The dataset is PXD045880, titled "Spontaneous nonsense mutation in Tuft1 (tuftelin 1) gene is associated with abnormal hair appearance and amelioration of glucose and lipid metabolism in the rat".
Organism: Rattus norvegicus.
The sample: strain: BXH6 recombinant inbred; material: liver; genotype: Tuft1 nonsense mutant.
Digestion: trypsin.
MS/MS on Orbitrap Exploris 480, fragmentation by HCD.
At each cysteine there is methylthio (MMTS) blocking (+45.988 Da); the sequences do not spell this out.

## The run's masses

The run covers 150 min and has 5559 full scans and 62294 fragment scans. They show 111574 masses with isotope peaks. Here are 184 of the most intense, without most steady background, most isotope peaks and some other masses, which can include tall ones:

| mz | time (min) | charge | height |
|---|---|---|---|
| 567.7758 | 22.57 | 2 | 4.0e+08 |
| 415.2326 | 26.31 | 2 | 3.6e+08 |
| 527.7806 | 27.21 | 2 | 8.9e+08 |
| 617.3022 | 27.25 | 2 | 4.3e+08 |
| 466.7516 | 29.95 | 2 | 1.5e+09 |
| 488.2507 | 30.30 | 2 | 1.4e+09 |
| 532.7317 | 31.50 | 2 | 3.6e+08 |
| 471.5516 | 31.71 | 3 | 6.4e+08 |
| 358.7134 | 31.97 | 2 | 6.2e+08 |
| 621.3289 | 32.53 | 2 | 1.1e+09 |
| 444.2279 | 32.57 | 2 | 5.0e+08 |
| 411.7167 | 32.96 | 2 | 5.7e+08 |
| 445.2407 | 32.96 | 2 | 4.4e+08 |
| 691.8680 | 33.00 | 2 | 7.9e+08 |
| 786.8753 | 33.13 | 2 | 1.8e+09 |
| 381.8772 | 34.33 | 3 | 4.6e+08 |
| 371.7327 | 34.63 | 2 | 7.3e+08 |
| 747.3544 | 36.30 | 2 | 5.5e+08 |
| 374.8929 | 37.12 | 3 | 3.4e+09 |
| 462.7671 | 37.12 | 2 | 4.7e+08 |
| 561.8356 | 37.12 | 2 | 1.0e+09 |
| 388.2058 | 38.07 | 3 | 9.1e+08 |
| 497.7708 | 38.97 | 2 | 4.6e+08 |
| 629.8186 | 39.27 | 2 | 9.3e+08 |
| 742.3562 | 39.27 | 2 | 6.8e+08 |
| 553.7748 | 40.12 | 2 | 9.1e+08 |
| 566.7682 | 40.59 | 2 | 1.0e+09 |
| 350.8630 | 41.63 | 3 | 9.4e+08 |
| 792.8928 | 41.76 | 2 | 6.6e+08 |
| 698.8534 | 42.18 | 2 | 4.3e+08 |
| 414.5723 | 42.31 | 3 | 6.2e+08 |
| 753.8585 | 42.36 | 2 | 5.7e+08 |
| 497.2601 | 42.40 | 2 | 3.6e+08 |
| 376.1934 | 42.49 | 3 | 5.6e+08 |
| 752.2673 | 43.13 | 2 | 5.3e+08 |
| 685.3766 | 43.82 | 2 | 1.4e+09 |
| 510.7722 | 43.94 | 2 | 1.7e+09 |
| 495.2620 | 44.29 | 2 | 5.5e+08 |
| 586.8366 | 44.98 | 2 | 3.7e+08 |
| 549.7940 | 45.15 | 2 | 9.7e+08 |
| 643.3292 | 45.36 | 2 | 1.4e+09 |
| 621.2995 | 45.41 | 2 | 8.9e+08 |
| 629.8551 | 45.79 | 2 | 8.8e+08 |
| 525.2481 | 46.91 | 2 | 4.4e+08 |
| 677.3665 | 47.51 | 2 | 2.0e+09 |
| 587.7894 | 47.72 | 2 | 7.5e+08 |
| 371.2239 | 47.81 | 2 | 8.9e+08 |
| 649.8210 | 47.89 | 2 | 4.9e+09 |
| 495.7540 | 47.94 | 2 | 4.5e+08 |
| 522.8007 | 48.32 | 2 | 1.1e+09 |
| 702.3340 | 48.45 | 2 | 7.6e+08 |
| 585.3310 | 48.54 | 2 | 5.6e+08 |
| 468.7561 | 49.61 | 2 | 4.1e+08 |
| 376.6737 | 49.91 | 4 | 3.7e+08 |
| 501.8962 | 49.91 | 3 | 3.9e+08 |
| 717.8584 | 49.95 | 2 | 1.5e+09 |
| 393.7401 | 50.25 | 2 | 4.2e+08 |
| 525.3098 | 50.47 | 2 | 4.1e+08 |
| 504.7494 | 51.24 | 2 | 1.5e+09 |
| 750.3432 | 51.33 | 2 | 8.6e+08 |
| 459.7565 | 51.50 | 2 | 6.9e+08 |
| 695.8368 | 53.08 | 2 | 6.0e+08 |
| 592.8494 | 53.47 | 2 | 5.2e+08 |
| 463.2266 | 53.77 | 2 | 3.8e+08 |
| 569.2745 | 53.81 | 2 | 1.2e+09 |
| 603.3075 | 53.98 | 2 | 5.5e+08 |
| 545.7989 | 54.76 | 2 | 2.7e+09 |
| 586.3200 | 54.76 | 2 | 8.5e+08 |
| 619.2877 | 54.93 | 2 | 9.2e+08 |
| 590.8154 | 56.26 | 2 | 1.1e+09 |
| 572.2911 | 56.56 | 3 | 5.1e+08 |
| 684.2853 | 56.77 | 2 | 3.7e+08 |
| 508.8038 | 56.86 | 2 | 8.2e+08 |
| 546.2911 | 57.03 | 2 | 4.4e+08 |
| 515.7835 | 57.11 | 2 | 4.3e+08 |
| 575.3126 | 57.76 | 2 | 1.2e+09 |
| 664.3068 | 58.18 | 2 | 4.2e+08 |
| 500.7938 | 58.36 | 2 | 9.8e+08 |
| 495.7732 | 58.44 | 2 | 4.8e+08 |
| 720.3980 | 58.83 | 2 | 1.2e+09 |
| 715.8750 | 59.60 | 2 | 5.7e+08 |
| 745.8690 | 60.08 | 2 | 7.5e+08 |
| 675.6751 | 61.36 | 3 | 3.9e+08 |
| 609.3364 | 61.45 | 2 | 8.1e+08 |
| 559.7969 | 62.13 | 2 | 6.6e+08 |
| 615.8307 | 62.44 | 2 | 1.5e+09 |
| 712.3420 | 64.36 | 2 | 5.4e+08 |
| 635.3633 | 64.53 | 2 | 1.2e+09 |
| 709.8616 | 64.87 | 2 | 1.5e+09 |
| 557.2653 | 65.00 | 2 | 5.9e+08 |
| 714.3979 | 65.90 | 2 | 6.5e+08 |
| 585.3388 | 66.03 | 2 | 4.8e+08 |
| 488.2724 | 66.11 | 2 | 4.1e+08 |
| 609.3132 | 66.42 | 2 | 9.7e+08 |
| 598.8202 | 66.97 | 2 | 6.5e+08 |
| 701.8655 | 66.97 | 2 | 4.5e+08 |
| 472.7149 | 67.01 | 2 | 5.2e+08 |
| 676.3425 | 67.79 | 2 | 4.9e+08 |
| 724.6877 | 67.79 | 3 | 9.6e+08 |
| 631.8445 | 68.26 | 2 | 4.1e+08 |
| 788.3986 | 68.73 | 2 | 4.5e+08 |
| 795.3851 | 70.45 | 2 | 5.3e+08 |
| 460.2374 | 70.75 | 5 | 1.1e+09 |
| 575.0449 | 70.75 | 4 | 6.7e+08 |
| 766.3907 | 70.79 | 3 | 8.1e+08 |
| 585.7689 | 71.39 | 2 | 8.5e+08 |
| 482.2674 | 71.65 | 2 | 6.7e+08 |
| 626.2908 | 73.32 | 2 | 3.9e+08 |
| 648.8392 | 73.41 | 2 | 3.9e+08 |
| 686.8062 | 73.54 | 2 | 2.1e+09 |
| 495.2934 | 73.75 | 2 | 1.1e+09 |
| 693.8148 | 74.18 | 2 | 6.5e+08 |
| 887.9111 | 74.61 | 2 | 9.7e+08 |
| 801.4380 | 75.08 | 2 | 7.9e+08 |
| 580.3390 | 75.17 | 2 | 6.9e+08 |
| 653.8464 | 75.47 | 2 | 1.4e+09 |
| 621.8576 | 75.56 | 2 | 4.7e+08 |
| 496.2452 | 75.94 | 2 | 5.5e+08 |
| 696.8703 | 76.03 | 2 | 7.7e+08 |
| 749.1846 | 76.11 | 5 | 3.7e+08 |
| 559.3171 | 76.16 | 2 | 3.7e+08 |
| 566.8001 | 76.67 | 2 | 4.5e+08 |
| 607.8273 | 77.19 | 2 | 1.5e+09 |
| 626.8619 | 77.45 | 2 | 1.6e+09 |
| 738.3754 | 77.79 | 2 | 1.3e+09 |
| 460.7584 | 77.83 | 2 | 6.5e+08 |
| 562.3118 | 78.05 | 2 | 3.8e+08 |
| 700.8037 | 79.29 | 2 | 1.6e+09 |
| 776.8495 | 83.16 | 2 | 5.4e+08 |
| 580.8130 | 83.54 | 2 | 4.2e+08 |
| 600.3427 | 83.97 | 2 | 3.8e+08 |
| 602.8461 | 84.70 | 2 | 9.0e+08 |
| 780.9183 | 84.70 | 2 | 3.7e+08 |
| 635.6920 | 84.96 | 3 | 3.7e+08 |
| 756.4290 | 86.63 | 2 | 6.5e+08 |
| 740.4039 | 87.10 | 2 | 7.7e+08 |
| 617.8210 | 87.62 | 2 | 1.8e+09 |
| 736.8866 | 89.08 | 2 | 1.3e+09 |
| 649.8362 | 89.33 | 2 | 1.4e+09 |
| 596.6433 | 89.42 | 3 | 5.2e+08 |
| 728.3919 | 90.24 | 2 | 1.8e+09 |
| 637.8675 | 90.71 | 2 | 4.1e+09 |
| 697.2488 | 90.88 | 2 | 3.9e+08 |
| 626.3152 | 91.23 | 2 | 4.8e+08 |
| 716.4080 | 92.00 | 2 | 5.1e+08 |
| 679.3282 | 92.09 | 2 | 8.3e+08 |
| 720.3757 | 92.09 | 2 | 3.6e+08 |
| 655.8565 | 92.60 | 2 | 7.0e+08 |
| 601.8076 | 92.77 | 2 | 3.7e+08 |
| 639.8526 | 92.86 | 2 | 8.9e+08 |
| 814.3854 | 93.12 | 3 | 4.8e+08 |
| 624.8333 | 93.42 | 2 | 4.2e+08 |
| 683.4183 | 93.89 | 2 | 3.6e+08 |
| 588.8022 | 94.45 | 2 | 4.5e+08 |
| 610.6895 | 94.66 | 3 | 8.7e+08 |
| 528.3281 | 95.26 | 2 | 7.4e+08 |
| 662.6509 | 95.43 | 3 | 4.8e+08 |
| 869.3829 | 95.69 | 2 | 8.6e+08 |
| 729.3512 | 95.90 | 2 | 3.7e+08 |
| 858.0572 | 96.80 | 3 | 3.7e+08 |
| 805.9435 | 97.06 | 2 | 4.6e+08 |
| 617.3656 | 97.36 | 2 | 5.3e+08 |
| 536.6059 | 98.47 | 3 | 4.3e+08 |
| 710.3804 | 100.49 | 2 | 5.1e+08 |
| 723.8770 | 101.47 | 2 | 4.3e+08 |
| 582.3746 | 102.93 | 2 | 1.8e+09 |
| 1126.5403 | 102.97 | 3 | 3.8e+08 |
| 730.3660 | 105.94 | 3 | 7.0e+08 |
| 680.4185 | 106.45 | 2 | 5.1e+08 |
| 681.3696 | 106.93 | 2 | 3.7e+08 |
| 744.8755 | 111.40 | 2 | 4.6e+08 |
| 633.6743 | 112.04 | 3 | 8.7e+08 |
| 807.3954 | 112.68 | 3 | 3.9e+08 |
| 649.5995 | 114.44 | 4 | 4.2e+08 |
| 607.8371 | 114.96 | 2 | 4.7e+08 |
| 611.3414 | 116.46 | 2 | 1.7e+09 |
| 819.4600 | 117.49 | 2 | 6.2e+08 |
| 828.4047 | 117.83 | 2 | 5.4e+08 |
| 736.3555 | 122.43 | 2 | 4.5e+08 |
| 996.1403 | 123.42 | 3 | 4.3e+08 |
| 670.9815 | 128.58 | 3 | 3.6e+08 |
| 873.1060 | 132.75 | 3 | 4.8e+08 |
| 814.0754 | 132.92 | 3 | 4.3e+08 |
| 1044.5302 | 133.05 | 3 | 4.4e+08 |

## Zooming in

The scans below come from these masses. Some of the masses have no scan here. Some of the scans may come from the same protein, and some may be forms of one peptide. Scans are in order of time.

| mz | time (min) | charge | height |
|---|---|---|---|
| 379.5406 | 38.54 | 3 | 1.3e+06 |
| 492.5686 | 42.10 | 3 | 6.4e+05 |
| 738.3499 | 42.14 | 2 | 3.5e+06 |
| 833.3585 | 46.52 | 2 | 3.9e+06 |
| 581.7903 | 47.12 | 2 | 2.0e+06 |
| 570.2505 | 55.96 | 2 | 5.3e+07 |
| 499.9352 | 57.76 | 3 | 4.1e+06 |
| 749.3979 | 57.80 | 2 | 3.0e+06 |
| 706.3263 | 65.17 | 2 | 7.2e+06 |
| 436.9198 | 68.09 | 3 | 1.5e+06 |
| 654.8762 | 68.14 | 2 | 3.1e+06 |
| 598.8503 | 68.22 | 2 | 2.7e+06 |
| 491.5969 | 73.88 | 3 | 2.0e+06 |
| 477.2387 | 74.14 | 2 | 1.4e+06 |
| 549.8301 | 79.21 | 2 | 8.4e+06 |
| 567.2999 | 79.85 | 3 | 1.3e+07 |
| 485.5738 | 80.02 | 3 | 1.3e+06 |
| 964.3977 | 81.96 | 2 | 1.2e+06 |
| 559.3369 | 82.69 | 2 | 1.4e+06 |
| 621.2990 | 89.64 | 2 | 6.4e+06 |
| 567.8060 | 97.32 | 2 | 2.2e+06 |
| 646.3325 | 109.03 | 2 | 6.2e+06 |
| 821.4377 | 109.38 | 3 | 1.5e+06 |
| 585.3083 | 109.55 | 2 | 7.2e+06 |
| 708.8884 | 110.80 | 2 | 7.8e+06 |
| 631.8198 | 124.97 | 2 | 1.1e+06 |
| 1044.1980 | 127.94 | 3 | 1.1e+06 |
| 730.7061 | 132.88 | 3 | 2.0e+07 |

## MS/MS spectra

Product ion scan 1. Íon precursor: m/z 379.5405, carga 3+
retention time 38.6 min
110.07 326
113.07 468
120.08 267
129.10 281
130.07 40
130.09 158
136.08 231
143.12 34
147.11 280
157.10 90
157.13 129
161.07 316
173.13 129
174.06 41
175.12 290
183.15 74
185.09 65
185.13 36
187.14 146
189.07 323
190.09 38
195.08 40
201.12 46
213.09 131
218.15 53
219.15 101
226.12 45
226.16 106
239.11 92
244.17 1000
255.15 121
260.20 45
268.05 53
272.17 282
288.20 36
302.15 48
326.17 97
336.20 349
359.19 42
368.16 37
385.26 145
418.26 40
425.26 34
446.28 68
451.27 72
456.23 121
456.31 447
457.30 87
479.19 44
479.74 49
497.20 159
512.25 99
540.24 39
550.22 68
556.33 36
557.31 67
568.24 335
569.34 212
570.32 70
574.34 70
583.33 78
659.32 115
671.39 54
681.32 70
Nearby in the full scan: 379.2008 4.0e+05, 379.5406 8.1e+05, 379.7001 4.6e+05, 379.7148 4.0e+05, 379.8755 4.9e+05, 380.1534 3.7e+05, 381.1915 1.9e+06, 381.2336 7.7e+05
Proposed sequence: HTEEALALPR - very high, 99%
Annotation: 110.07 imm(H); 175.12 y1; 239.11 b2; 255.15 y2-NH3; 272.17 y2; 368.16 b3; 385.26 y3; 479.19 b4-H2O; 497.20 b4; 540.24 a5; 550.22 b5-H2O; 568.24 b5; 681.32 b6

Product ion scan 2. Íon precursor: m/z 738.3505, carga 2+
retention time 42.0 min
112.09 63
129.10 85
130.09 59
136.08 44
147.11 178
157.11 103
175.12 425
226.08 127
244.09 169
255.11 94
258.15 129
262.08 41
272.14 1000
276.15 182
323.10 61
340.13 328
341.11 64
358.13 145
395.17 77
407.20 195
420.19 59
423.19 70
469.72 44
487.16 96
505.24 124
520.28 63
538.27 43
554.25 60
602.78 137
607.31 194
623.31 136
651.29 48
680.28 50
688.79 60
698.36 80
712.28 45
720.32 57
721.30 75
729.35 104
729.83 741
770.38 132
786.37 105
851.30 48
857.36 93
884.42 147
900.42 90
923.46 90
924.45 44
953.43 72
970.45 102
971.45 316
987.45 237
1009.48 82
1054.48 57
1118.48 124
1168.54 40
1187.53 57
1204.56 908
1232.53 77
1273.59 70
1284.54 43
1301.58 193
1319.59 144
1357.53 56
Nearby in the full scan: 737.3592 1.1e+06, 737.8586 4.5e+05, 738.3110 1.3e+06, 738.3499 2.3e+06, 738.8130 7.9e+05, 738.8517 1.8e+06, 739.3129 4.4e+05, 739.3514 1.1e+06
Proposed sequence: RDPHLACVAYER - very high, 99%
Annotation: 112.09 imm(R-NH3); 136.08 imm(Y); 157.11 y1-H2O; 175.12 y1; 255.11 b2-NH3; 272.14 b2; 420.19 b7++; 469.72 b8++; 505.24 b9++; 538.27 y4; 554.25 y9++; 602.78 y10++; 651.29 b11++; 729.35 p-H2O++; 729.83 p-NH3++; 857.36 y7; 970.45 y8; 1009.48 b9; 1187.53 y10-NH3; 1204.56 y10; 1273.59 a11; 1284.54 b11-NH3; 1301.58 b11; 1319.59 y11
Probably mixed in: ENNM[Oxidation]SNYSLMEK, 2+, precursor 738.31. Ions: 147.11 y1; 244.09 b2; 276.15 y2; 358.13 b3; 407.20 y3; 520.28 y4; 607.31 y5; 770.38 y6; 884.42 y7; 971.45 y8; 1118.48 y9; 1232.53 y10

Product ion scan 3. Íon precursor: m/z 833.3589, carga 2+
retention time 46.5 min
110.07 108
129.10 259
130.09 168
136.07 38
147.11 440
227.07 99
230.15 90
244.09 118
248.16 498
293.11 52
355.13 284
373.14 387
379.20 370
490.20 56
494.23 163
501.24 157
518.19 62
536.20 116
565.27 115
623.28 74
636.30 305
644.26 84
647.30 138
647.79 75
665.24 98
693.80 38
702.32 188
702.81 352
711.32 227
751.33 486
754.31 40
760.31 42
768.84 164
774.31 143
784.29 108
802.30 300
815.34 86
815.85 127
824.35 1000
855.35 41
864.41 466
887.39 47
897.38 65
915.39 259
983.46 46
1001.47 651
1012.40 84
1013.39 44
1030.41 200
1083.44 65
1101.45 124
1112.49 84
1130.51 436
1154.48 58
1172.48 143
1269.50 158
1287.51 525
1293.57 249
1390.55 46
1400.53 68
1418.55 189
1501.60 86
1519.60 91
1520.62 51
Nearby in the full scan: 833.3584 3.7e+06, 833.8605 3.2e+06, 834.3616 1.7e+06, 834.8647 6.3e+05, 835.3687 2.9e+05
Proposed sequence: EDQYEHLDAADMTK - very high, 99%
Annotation: 110.07 imm(H); 129.10 y1-H2O; 130.09 y1-NH3; 136.07 imm(Y); 147.11 y1; 227.07 b2-H2O; 230.15 y2-H2O; 244.09 int(DQ); 248.16 y2; 293.11 int(YE); 355.13 b3-H2O; 373.14 b3; 379.20 y3; 494.23 y4; 501.24 y9++; 518.19 b4-H2O; 536.20 b4; 565.27 y5; 636.30 y6; 644.26 b11++; 647.30 y11++; 665.24 b5; 702.32 y12-H2O++; 702.81 y12-NH3++; 711.32 y12++; 751.33 y7; 760.31 b13++; 768.84 y13++; 774.31 a6; 784.29 b6-H2O; 802.30 b6; 824.35 p-H2O++; 864.41 y8; 887.39 a7; 897.38 b7-H2O; 915.39 b7; 983.46 y9-H2O; 1001.47 y9; 1012.40 b8-H2O; 1013.39 b8-NH3; 1030.41 b8; 1083.44 b9-H2O; 1101.45 b9; 1112.49 y10-H2O; 1130.51 y10; 1154.48 b10-H2O; 1172.48 b10; 1269.50 b11-H2O; 1287.51 b11; 1293.57 y11; 1390.55 a12; 1400.53 b12-H2O; 1418.55 b12; 1501.60 b13-H2O; 1519.60 b13

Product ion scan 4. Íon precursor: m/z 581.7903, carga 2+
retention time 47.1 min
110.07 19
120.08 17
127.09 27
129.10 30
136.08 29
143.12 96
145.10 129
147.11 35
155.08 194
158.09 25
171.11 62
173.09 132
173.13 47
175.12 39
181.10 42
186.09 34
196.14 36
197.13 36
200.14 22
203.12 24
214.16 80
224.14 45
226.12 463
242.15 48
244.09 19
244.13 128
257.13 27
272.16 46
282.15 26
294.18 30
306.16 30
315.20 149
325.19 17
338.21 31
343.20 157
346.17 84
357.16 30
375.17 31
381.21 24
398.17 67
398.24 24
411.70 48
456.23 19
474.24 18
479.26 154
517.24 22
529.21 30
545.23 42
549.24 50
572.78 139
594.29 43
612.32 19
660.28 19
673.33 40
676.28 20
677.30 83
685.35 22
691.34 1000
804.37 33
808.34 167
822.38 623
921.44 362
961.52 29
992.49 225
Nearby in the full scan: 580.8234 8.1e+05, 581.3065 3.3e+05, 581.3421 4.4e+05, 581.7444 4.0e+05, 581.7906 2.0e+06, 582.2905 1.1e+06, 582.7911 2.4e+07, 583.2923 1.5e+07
Proposed sequence: QLIMQNEMR - very high, 99%
Annotation: 158.09 y1-NH3; 175.12 y1; 214.16 a2; 224.14 b2-H2O; 242.15 b2; 306.16 y2; 338.21 b3-NH3; 549.24 y4; 572.78 p-H2O++; 660.28 y5-NH3; 677.30 y5; 808.34 y6

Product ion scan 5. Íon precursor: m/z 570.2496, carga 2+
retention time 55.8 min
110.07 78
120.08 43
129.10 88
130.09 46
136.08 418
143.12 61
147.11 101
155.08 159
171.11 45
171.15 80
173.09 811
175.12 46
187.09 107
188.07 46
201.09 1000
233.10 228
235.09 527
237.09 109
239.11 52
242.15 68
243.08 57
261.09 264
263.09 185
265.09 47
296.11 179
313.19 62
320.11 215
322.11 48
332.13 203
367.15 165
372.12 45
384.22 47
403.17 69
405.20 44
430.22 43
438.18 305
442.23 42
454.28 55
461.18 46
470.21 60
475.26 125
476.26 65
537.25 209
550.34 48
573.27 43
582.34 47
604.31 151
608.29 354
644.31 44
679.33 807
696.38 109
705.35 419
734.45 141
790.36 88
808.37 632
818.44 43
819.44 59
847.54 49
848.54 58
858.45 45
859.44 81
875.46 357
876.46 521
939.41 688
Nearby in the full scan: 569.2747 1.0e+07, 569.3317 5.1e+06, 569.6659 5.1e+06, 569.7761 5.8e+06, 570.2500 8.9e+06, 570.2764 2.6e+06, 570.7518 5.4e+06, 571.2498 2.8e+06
Proposed sequence: AEMEAAVAACK - very high, 99%
Annotation: 129.10 y1-H2O; 130.09 y1-NH3; 143.12 int(AV-CO); 147.11 y1; 171.11 int(AV); 173.09 a2; 201.09 b2; 233.10 int(EM-CO); 242.15 int(AAV); 243.08 int(EM-H2O); 261.09 int(EM); 296.11 y2; 313.19 int(AAVA); 332.13 b3; 367.15 y3; 403.17 int(MEAA); 438.18 y4; 470.21 y9++; 537.25 y5; 608.29 y6; 679.33 y7; 790.36 y8-H2O; 808.37 y8; 939.41 y9
Probably mixed in: CLGLTEAQTR, 2+, precursor 569.27. Ions: 175.12 y1; 263.09 b2; 320.11 b3; 475.26 y4; 604.31 y5; 705.35 y6; 875.46 y8

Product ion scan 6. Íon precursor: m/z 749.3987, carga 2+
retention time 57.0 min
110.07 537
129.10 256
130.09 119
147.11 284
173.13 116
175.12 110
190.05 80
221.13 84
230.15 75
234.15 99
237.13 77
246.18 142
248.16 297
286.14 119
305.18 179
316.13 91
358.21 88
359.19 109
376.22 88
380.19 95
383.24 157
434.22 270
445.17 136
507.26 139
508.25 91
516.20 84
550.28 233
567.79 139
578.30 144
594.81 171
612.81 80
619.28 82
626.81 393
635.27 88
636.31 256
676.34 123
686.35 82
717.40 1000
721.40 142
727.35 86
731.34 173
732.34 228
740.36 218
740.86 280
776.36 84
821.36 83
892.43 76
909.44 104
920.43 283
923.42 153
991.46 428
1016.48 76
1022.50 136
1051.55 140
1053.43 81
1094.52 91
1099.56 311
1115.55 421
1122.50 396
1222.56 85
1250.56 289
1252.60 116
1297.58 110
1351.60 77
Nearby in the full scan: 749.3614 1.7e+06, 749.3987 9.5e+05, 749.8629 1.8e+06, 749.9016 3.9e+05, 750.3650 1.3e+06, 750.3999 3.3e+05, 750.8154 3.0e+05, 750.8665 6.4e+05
Proposed sequence: [Acetyl]-M[Oxidation]EFSRPPLVHVK - high, 90%
Annotation: 110.07 imm(H); 129.10 y1-H2O; 130.09 y1-NH3; 147.11 y1; 190.05 b1; 246.18 y2; 383.24 y3; 626.81 b10++; 676.34 b11++; 717.40 p-CH4SO++; 1016.48 b8; 1051.55 b9-CH4SO; 1115.55 b9; 1252.60 b10

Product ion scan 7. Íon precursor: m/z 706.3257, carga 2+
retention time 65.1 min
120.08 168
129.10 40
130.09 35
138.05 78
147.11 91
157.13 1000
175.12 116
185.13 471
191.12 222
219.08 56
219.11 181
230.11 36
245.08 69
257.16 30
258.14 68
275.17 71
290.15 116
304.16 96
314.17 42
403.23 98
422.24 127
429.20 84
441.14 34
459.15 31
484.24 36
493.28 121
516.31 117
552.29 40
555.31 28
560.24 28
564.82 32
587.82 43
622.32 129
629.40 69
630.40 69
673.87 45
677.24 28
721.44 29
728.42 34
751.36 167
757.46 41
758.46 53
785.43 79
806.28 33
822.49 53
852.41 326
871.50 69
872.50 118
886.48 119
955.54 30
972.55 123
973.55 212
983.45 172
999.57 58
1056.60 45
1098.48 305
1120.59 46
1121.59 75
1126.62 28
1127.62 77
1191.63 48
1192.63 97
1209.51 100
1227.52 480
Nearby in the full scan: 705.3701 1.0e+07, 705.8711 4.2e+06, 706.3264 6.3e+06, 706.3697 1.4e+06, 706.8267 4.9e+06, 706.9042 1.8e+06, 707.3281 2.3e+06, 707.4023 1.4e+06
Proposed sequence: AIEDMTEEAFQK - very high, 99%
Annotation: 120.08 imm(F); 129.10 y1-H2O; 130.09 y1-NH3; 147.11 y1; 157.13 a2; 185.13 b2; 245.08 int(ED); 257.16 y2-H2O; 258.14 y2-NH3; 275.17 y2; 314.17 b3; 422.24 y3; 429.20 b4; 493.28 y4; 560.24 b5; 622.32 y5; 751.36 y6; 852.41 y7; 983.45 y8; 1098.48 y9; 1209.51 y10-H2O; 1227.52 y10
Probably mixed in: AFAM[Oxidation]TNQILVER, 2+, precursor 704.87. Ions: 175.12 y1; 219.11 b2; 290.15 b3; 304.16 y2; 403.23 y3; 516.31 y4; 629.40 y5; 757.46 y6; 871.50 y7; 972.55 y8

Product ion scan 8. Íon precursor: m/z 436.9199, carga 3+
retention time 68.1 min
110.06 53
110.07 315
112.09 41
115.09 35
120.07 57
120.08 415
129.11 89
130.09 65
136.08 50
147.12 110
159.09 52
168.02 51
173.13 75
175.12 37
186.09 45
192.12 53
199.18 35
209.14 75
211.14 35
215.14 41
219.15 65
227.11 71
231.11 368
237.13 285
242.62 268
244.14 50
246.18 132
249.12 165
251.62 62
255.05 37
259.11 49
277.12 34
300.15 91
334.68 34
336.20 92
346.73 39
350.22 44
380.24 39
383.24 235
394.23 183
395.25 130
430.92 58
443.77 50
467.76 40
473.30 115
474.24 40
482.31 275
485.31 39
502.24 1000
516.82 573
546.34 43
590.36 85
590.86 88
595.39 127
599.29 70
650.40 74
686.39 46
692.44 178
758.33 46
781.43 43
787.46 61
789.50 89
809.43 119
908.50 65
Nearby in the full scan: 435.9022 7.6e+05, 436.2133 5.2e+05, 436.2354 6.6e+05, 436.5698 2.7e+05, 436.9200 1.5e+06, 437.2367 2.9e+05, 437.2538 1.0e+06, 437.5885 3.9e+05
Proposed sequence: EFSRPPLVHVK - very high, 99%
Annotation: 192.12 y3++; 209.14 int(VH-CO); 211.14 int(PL); 237.13 int(VH); 244.14 int(SR); 246.18 y2; 249.12 a2; 251.62 b4-H2O++; 259.11 b2-H2O; 277.12 b2; 300.15 b5-H2O++; 336.20 int(VHV); 346.73 y6++; 350.22 int(LVH); 383.24 y3; 395.25 y7++; 430.92 p-H2O+++; 473.30 y8++; 482.31 y4; 502.24 b4-H2O; 516.82 y9++; 546.34 int(PLVHV); 590.36 y10++; 590.86 y10++ iso1; 595.39 y5; 599.29 b5-H2O; 692.44 y6; 789.50 y7; 809.43 b7-H2O; 908.50 b8-H2O

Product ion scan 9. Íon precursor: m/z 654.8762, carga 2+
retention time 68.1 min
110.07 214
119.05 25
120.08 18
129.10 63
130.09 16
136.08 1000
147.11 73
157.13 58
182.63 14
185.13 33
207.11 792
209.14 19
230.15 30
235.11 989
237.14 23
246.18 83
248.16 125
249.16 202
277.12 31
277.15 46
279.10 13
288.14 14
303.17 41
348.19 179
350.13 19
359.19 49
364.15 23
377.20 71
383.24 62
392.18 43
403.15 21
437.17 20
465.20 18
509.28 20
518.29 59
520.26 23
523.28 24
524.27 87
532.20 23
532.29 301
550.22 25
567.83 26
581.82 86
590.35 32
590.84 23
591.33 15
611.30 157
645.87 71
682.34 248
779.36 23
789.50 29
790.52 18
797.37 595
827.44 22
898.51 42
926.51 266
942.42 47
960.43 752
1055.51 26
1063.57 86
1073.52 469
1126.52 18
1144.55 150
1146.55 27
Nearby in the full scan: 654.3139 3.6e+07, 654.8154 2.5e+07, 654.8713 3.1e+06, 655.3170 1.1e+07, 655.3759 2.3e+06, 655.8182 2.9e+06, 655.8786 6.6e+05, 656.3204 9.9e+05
The same neutral mass as scan 8, at another charge and at about the same time. Shared peaks include scan 8's b2, y2, y3, y7 and y10++.
Proposed sequence: EFSRPPLVHVK - very high, 99%
Annotation: 110.07 imm(H); 120.08 imm(F); 129.10 y1-H2O; 130.09 y1-NH3; 147.11 y1; 246.18 y2; 277.12 b2; 364.15 b3; 383.24 y3; 520.26 b4; 523.28 b9-H2O++; 532.29 b9++; 581.82 b10++; 590.35 y10++; 645.87 p-H2O++; 789.50 y7; 827.44 b7; 898.51 a8; 926.51 b8; 1063.57 b9
Probably mixed in: YALYDASFETK, 2+, precursor 654.31. Ions: 235.11 b2; 248.16 y2; 348.19 b3; 377.20 y3; 524.27 y4; 611.30 y5; 682.34 y6; 797.37 y7; 960.43 y8; 1073.52 y9; 1144.55 y10

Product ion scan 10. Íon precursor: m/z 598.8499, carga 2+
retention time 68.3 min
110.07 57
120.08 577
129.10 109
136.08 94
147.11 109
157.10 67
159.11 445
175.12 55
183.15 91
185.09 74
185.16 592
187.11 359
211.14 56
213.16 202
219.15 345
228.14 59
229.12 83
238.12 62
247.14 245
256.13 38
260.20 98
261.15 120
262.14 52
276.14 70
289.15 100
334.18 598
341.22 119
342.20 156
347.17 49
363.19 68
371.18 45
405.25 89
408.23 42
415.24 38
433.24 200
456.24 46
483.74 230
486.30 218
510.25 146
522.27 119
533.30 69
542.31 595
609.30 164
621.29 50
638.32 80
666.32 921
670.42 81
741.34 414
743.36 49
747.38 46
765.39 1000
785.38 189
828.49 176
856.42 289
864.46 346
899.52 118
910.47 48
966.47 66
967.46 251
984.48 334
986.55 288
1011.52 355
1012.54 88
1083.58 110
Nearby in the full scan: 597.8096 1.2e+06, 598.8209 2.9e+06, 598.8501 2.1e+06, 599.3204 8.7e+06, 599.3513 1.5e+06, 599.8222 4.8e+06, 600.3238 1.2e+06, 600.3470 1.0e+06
Proposed sequence: IPSASAALPELK - very high, 99%
Annotation: 129.10 y1-H2O; 147.11 y1; 183.15 a2; 211.14 b2; 260.20 y2; 486.30 y4; 533.30 y11-H2O++; 542.31 y11++; 670.42 y6; 828.49 y8; 899.52 y9; 986.55 y10

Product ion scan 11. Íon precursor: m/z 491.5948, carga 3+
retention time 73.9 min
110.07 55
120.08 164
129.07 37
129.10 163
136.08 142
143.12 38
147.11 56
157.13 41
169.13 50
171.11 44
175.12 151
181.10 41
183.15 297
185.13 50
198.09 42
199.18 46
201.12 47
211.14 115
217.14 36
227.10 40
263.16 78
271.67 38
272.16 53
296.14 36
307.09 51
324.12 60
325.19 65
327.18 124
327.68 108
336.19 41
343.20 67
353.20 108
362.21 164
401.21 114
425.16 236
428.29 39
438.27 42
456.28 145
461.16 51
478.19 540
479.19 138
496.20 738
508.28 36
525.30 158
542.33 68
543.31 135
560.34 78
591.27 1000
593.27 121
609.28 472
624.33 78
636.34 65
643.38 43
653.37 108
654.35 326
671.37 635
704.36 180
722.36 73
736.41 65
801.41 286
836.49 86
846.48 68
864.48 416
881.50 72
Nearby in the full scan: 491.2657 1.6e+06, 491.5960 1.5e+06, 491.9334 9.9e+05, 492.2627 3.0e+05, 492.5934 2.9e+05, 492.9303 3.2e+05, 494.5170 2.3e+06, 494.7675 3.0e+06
Proposed sequence: unassigned

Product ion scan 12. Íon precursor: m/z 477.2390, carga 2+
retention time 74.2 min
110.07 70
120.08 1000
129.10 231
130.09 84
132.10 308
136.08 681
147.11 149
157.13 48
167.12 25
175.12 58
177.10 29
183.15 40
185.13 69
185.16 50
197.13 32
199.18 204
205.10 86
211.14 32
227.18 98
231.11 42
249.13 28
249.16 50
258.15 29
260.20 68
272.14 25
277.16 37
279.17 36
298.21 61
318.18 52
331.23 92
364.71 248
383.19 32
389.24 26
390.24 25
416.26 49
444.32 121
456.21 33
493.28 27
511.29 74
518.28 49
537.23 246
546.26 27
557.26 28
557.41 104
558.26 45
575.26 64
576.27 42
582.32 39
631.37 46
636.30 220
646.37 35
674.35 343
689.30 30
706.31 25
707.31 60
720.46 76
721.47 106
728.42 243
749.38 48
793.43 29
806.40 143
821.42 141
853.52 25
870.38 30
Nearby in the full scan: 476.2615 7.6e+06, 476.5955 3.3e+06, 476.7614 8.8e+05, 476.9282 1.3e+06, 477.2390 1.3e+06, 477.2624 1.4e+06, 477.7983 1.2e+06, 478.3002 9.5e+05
Proposed sequence: FGLVCVNR - very high, 99%
Annotation: 120.08 imm(F); 175.12 y1; 177.10 a2; 205.10 b2; 272.14 y2-NH3; 318.18 b3; 537.23 y4; 636.30 y5; 749.38 y6; 806.40 y7
Probably mixed in: KEDTTMYLLALK, 3+, precursor 475.93. Ions: 147.11 y1; 258.15 b2; 260.20 y2; 331.23 y3; 444.32 y4; 557.41 y5; 706.31 b6; 720.46 y6

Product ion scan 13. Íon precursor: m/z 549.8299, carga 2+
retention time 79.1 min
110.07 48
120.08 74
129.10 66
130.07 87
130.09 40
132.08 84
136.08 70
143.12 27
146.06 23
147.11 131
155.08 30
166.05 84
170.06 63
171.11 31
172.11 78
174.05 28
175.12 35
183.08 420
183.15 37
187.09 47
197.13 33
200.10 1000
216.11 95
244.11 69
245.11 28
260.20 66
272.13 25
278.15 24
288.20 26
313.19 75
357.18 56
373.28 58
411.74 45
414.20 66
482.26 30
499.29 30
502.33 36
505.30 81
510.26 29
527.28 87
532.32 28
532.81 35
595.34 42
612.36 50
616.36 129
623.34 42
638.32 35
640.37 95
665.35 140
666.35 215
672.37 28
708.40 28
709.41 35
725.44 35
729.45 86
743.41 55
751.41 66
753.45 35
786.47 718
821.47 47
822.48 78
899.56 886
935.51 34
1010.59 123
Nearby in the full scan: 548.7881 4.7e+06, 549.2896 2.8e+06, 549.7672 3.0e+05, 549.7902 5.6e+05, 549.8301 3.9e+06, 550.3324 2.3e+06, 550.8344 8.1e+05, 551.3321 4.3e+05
Proposed sequence: AQLGLNELLK - very high, 99%
Annotation: 129.10 y1-H2O; 130.09 y1-NH3; 143.12 int(LG-CO); 147.11 y1; 171.11 int(LG); 172.11 a2; 183.08 b2-NH3; 200.10 b2; 260.20 y2; 313.19 b3; 357.18 int(LNE); 373.28 y3; 502.33 y4; 505.30 y9-H2O++; 616.36 y5; 729.45 y6; 786.47 y7; 899.56 y8; 935.51 b9-NH3; 1010.59 y9-NH3

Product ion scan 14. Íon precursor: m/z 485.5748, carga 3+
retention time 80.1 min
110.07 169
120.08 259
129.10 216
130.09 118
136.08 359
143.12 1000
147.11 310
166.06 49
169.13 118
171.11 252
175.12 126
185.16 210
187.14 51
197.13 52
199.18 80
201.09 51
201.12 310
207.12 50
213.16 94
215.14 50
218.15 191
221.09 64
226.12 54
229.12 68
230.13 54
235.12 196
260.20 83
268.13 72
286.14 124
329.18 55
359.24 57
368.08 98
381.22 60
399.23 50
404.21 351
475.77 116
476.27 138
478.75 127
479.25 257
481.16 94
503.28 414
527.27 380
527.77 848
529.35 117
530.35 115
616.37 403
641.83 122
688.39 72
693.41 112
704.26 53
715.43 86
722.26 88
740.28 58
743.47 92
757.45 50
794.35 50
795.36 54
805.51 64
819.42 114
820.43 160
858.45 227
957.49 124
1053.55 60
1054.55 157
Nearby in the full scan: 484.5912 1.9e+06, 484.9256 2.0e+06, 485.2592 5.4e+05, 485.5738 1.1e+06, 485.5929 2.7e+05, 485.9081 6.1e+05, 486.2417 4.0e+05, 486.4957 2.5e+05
Proposed sequence: CM[Oxidation]ALSTAVLVGEAK - very high, 99%
Annotation: 129.10 y1-H2O; 130.09 y1-NH3; 147.11 y1; 201.12 y2-NH3; 218.15 y2; 329.18 y3-H2O; 368.08 b3; 404.21 y4; 481.16 b4; 503.28 y5; 616.37 y6; 715.43 y7; 722.26 b7-H2O; 740.28 b7
Probably mixed in: AVDIPHMDIEALK, 3+, precursor 484.59. Ions: 171.11 b2; 260.20 y2; 286.14 b3; 399.23 b4; 819.42 y7; 1053.55 y9

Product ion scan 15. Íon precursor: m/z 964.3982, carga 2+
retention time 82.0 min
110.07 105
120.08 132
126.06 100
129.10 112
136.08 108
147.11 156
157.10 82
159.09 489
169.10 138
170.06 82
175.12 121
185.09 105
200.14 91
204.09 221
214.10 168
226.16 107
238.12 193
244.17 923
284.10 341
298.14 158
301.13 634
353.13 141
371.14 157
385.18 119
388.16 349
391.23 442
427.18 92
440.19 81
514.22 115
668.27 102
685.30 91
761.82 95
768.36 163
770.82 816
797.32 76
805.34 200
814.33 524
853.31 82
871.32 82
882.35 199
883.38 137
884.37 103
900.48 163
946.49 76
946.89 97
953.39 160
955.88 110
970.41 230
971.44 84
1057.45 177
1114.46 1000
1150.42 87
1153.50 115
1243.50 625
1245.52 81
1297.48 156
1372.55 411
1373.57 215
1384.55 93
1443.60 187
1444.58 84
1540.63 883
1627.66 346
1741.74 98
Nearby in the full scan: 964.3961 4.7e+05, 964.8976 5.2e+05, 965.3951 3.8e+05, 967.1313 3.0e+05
Proposed sequence: WNSPAEEGSSDCEVFPK - very high, 99%
Annotation: 120.08 imm(F); 129.10 y1-H2O; 147.11 y1; 157.10 int(SP-CO); 159.09 imm(W); 169.10 int(PA); 185.09 int(SP); 226.16 y2-H2O; 244.17 y2; 284.10 b2-NH3; 298.14 int(PAE); 301.13 b2; 371.14 b3-NH3; 388.16 b3; 391.23 y3; 427.18 int(PAEE); 668.27 b6-NH3; 685.30 b6; 761.82 y14-H2O++; 768.36 y6; 770.82 y14++; 797.32 b7-NH3; 805.34 y15-H2O++; 814.33 b7; 883.38 y7; 953.39 y8-NH3; 955.88 p-NH3++; 970.41 y8; 1057.45 y9; 1114.46 y10; 1243.50 y11; 1372.55 y12; 1443.60 y13; 1540.63 y14; 1627.66 y15; 1741.74 y16

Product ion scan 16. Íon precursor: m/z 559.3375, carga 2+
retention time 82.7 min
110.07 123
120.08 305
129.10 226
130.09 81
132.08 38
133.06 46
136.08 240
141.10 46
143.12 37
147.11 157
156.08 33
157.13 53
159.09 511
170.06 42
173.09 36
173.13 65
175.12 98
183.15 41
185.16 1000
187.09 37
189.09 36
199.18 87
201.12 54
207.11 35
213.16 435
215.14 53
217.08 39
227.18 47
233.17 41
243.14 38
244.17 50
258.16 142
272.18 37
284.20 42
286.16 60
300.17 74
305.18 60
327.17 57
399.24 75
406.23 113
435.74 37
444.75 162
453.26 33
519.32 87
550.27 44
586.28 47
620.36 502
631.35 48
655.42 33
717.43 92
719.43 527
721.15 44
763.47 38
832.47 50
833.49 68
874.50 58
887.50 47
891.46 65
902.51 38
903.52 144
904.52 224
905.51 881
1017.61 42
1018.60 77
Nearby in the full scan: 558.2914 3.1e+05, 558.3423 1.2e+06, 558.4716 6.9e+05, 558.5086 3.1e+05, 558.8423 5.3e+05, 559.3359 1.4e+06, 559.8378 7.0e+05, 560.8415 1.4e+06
Proposed sequence: VLWVTLTGTK - very high, 99%
Annotation: 129.10 y1-H2O; 130.09 y1-NH3; 147.11 y1; 159.09 imm(W); 173.13 int(VT-CO); 185.16 a2; 201.12 int(VT); 213.16 b2; 215.14 int(TL); 258.16 int(WV-CO); 272.18 int(LW-CO); 286.16 int(WV); 300.17 int(LW); 305.18 y3; 399.24 b3; 406.23 y4; 444.75 y8-NH3++; 453.26 y8++; 519.32 y5; 620.36 y6; 719.43 y7; 887.50 y8-H2O; 905.51 y8; 1018.60 y9

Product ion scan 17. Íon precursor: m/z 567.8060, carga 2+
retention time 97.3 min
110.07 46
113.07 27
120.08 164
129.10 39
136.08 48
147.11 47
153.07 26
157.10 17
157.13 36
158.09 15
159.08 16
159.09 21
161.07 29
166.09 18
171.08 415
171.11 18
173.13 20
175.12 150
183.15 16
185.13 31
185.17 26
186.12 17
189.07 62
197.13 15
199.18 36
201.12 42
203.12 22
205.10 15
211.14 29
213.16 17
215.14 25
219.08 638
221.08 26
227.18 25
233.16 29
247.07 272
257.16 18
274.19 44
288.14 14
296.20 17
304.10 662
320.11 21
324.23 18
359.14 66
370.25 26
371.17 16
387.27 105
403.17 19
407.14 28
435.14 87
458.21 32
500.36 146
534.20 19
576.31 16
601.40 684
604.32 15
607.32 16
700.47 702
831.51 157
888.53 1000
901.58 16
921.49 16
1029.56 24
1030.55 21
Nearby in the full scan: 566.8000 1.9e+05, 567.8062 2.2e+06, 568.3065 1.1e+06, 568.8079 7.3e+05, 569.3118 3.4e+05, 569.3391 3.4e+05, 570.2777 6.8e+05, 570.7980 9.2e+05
Proposed sequence: DMGMVTILVR - very high, 99%
Annotation: 158.09 y1-NH3; 161.07 int(MG-CO); 173.13 int(VT-CO); 175.12 y1; 185.17 int(LV-CO); 189.07 int(MG); 197.13 int(TI-H2O); 199.18 int(IL-CO); 201.12 int(VT); 213.16 int(LV); 215.14 int(TI); 219.08 a2; 227.18 int(IL); 247.07 b2; 257.16 y2-NH3; 274.19 y2; 288.14 int(GMV); 304.10 b3; 320.11 int(MGM); 370.25 y3-NH3; 387.27 y3; 407.14 a4; 435.14 b4; 500.36 y4; 534.20 b5; 601.40 y5; 700.47 y6; 831.51 y7; 888.53 y8

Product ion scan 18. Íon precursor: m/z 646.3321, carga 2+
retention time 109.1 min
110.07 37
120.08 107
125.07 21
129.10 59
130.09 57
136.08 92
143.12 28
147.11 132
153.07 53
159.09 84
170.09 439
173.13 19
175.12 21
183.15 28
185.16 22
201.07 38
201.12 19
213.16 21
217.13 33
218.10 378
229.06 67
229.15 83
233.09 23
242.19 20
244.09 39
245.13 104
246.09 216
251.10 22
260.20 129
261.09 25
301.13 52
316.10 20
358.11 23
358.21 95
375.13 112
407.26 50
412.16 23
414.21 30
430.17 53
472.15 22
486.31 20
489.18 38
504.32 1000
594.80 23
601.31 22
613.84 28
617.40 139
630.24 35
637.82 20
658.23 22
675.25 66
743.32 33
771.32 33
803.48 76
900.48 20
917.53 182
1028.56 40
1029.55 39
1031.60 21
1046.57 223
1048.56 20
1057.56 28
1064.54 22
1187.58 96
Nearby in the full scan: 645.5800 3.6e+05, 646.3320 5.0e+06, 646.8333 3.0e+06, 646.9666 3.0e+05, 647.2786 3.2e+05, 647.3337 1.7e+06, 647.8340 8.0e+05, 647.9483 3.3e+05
Proposed sequence: NMENWIPFLK - very high, 99%
Annotation: 120.08 imm(F); 129.10 y1-H2O; 130.09 y1-NH3; 147.11 y1; 159.09 imm(W); 217.13 int(PF-CO); 218.10 a2; 229.06 b2-NH3; 233.09 int(ME-CO); 242.19 y2-H2O; 244.09 int(EN); 245.13 int(PF); 246.09 b2; 260.20 y2; 261.09 int(ME); 301.13 int(NW); 358.11 b3-NH3; 358.21 int(IPF); 375.13 b3; 407.26 y3; 412.16 int(ENW-H2O); 414.21 int(NWI); 430.17 int(ENW); 472.15 b4-NH3; 486.31 y4-H2O; 489.18 b4; 504.32 y4; 617.40 y5; 637.82 p-NH3++; 658.23 b5-NH3; 675.25 b5; 771.32 b6-NH3; 803.48 y6; 917.53 y7; 1028.56 y8-H2O; 1029.55 y8-NH3; 1046.57 y8

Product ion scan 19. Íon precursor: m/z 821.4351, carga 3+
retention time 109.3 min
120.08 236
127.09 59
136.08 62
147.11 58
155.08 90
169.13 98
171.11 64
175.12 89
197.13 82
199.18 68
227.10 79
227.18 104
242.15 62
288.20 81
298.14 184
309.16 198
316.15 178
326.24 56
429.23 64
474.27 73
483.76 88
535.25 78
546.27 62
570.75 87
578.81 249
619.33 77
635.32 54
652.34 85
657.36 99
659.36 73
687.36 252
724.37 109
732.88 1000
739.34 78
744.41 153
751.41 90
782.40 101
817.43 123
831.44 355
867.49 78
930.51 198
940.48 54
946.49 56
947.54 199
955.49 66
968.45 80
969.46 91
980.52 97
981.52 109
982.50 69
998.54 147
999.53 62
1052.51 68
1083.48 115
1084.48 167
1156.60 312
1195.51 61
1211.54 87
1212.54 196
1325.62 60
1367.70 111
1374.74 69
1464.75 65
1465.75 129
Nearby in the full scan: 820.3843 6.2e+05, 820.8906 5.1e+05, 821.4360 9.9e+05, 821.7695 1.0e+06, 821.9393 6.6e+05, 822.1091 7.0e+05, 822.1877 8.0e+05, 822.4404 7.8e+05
Proposed sequence: AVASLNTPLMPPNPEVSPMEVIR - very high, 99%
Annotation: 171.11 b2; 175.12 y1; 227.10 int(PE); 242.15 b3; 288.20 y2; 309.16 int(PPN); 535.25 int(PPNPE); 578.81 y10++; 657.36 b7; 724.37 y13-NH3++; 732.88 y13++; 744.41 y6; 831.44 y7; 867.49 b9; 930.51 y8; 980.52 b10-H2O; 981.52 b10-H2O iso1; 998.54 b10; 1156.60 y10; 1367.70 y12; 1464.75 y13
Probably mixed in: DSLLQDGEFTMDLR, 2+, precursor 820.38. Ions: 316.15 b3; 429.23 b4; 635.32 y5; 968.45 y8; 1083.48 y9; 1211.54 y10

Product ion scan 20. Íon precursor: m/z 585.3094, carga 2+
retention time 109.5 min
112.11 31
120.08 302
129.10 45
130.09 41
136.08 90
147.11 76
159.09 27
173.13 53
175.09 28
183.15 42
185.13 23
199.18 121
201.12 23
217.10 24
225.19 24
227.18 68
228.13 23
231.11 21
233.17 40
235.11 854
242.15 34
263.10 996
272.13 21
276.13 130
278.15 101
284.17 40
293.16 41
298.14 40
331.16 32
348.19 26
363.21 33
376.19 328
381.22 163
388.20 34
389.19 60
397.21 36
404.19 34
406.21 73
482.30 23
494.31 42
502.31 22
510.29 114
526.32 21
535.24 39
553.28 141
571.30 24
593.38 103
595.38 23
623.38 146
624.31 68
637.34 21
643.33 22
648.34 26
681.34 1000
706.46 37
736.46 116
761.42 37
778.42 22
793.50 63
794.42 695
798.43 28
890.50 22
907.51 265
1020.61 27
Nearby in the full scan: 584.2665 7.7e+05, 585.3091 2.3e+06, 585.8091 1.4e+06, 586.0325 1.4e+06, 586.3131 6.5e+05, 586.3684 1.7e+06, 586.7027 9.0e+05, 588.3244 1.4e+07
Proposed sequence: DFLLGAFQMK - very high, 99%
Annotation: 120.08 imm(F); 129.10 y1-H2O; 130.09 y1-NH3; 147.11 y1; 199.18 int(LL-CO); 227.18 int(LL); 235.11 a2; 242.15 int(LGA); 263.10 b2; 276.13 int(FQ); 278.15 y2; 348.19 a3; 376.19 b3; 388.20 y3-H2O; 389.19 y3-NH3; 404.19 int(GAFQ); 406.21 y3; 553.28 y4; 624.31 y5; 681.34 y6; 794.42 y7; 907.51 y8

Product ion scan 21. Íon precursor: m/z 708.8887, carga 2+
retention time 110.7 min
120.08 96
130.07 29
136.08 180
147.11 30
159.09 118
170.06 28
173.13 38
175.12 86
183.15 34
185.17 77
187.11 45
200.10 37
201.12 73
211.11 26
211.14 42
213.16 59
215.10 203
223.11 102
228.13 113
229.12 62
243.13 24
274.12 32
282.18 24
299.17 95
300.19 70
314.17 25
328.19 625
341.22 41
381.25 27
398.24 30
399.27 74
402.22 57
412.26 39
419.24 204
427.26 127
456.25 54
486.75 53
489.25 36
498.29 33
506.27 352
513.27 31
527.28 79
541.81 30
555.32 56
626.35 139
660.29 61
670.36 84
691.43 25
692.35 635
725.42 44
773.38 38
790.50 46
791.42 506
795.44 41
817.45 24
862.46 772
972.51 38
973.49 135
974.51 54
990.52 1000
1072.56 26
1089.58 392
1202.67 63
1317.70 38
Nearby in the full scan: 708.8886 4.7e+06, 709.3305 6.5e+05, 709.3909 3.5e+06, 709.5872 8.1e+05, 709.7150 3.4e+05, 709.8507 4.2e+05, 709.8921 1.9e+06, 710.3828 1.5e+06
Proposed sequence: VDIVQAVWSPFR - very high, 99%
Annotation: 120.08 imm(F); 159.09 imm(W); 175.12 y1; 185.17 int(IV-CO); 187.11 a2; 200.10 int(QA); 201.12 int(DI-CO); 213.16 int(IV); 215.10 b2; 228.13 int(VQ); 229.12 int(DI); 274.12 int(WS); 299.17 int(VQA); 300.19 a3; 328.19 b3; 341.22 int(IVQ); 398.24 int(VQAV); 402.22 y3-NH3; 412.26 int(IVQA); 419.24 y3; 427.26 b4; 456.25 int(DIVQ); 486.75 y8-H2O++; 489.25 y4-NH3; 506.27 y4; 555.32 b5; 626.35 b6; 692.35 y5; 725.42 b7; 791.42 y6; 862.46 y7; 972.51 y8-H2O; 973.49 y8-NH3; 990.52 y8; 1072.56 y9-NH3; 1089.58 y9; 1202.67 y10; 1317.70 y11

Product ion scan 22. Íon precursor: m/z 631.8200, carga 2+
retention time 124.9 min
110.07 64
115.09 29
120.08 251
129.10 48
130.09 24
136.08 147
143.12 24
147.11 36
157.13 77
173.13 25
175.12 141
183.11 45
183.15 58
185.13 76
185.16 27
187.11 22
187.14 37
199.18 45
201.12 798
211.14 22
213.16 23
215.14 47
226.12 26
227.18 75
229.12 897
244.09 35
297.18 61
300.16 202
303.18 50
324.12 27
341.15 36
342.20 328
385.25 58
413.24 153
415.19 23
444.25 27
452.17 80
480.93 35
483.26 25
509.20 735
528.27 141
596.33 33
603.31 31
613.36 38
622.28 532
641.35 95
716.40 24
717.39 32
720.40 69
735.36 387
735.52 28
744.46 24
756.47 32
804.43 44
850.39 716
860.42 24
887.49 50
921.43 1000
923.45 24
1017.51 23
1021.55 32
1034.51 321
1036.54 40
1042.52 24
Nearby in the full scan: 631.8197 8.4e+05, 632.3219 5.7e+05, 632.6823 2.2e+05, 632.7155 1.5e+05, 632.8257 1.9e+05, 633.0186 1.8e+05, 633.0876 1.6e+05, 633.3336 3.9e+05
Proposed sequence: DLLADLIGCQR - very high, 99%
Annotation: 157.13 int(LA-CO); 175.12 y1; 185.13 int(LA); 199.18 int(LL-CO); 201.12 a2; 227.18 int(LL); 229.12 b2; 300.16 int(LAD); 303.18 y2; 342.20 b3; 385.25 a4; 413.24 b4; 452.17 y3; 509.20 y4; 528.27 b5; 613.36 a6; 622.28 y5; 641.35 b6; 735.36 y6; 850.39 y7; 921.43 y8; 1034.51 y9

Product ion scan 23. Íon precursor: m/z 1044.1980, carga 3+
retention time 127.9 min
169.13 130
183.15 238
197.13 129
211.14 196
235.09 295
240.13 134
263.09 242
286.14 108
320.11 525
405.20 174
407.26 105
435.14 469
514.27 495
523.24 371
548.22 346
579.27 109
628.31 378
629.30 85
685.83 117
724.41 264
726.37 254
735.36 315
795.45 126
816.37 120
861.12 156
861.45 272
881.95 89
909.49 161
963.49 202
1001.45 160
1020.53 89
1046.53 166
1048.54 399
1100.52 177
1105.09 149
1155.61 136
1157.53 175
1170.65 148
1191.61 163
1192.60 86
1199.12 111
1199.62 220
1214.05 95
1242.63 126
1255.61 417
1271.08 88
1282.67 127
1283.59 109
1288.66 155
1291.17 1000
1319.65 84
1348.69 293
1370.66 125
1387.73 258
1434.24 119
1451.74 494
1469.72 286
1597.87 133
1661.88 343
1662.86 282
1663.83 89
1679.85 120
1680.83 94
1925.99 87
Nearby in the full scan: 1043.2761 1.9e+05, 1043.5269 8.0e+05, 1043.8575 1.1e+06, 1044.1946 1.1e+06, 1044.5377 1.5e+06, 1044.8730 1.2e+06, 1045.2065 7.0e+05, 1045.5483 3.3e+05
Proposed sequence: YAHMVDVGQVGVNVPIPVPLPM[Oxidation]FSFTGSR - high, 90%
Annotation: 407.26 int(VPIP); 523.24 y9++; 579.27 b11++; 628.31 y11++; 685.83 b13++; 726.37 y13++; 735.36 b14++; 816.37 b7; 1001.45 b9; 1100.52 b10; 1157.53 b11; 1191.61 y11-CH4SO; 1255.61 y11; 1282.67 b24++; 1370.66 b13; 1387.73 y13-CH4SO; 1451.74 y13; 1469.72 b14; 1597.87 y15-CH4SO; 1661.88 y15; 1679.85 b16

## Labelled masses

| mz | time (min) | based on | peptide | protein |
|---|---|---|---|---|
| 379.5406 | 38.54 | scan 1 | HTEEALALPR | Ephx2 |
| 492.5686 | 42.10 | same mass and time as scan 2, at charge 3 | RDPHLACVAYER | Cltc |
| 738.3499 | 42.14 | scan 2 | RDPHLACVAYER | Cltc |
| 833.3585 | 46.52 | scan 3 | EDQYEHLDAADMTK | Hspa4 |
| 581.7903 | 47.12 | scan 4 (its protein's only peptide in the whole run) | QLIMQNEMR | Plgrkt (rests on one peptide) |
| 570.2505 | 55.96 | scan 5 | AEMEAAVAACK | Aldh6a1 |
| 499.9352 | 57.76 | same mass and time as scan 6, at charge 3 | [Acetyl]-M[Oxidation]EFSRPPLVHVK | Sult1a1 |
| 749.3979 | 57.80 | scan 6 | [Acetyl]-M[Oxidation]EFSRPPLVHVK | Sult1a1 |
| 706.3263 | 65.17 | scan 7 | AIEDMTEEAFQK | Ide |
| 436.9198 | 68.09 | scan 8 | EFSRPPLVHVK | Sult1a1 |
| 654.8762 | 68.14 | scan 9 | EFSRPPLVHVK | Sult1a1 |
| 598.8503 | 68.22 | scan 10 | IPSASAALPELK | Nmnat3 |
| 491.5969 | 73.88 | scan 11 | unknown | - |
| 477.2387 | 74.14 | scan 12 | FGLVCVNR | Nmnat3 |
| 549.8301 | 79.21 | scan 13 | AQLGLNELLK | Sds |
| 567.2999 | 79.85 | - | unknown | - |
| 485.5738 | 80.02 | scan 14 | CM[Oxidation]ALSTAVLVGEAK | Aldh6a1 |
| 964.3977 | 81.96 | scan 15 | WNSPAEEGSSDCEVFPK | Hspa4 |
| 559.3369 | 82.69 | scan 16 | VLWVTLTGTK | Hk3 |
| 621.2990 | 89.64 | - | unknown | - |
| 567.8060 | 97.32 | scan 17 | DMGMVTILVR | Ephx2 |
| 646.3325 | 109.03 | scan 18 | NMENWIPFLK | Ephx2 |
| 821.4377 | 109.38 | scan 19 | AVASLNTPLMPPNPEVSPMEVIR | Ephx2 |
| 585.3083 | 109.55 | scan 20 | DFLLGAFQMK | Ephx2 |
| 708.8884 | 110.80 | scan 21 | VDIVQAVWSPFR | Ggcx |
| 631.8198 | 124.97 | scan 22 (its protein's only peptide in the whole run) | DLLADLIGCQR | Prp4k (rests on one peptide) |
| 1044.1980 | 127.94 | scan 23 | YAHMVDVGQVGVNVPIPVPLPM[Oxidation]FSFTGSR | Aldh6a1 |
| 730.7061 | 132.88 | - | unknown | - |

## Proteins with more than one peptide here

- Scans 1, 17, 18, 19 and 20: 5 peptides of Bifunctional epoxide hydrolase 2 (Ephx2, P80299). These scans cover residues 25-44, 195-204, 352-374 and 505-514 of its 554 residues.
- Scans 3 and 15: 2 peptides of Heat shock 70 kDa protein 4 (Hspa4, O88600). These scans cover residues 406-422 and 720-733 of its 840 residues.
- Scans 5, 14 and 23: 3 peptides of Methylmalonate-semialdehyde/malonate-semialdehyde dehydrogenase [acylating], mitochondrial (Aldh6a1, Q02253). These scans cover residues 77-87, 317-330 and 460-488 of its 535 residues.
- Scans 6, 8 and 9: 2 peptides of Sulfotransferase 1A1 (Sult1a1, P17988). These scans cover residues 1-12 of its 291 residues.
- Scans 10 and 12: 2 peptides of Nicotinamide-nucleotide adenylyltransferase (Nmnat3, F7F588). These scans cover residues 119-130 and 159-166 of its 245 residues.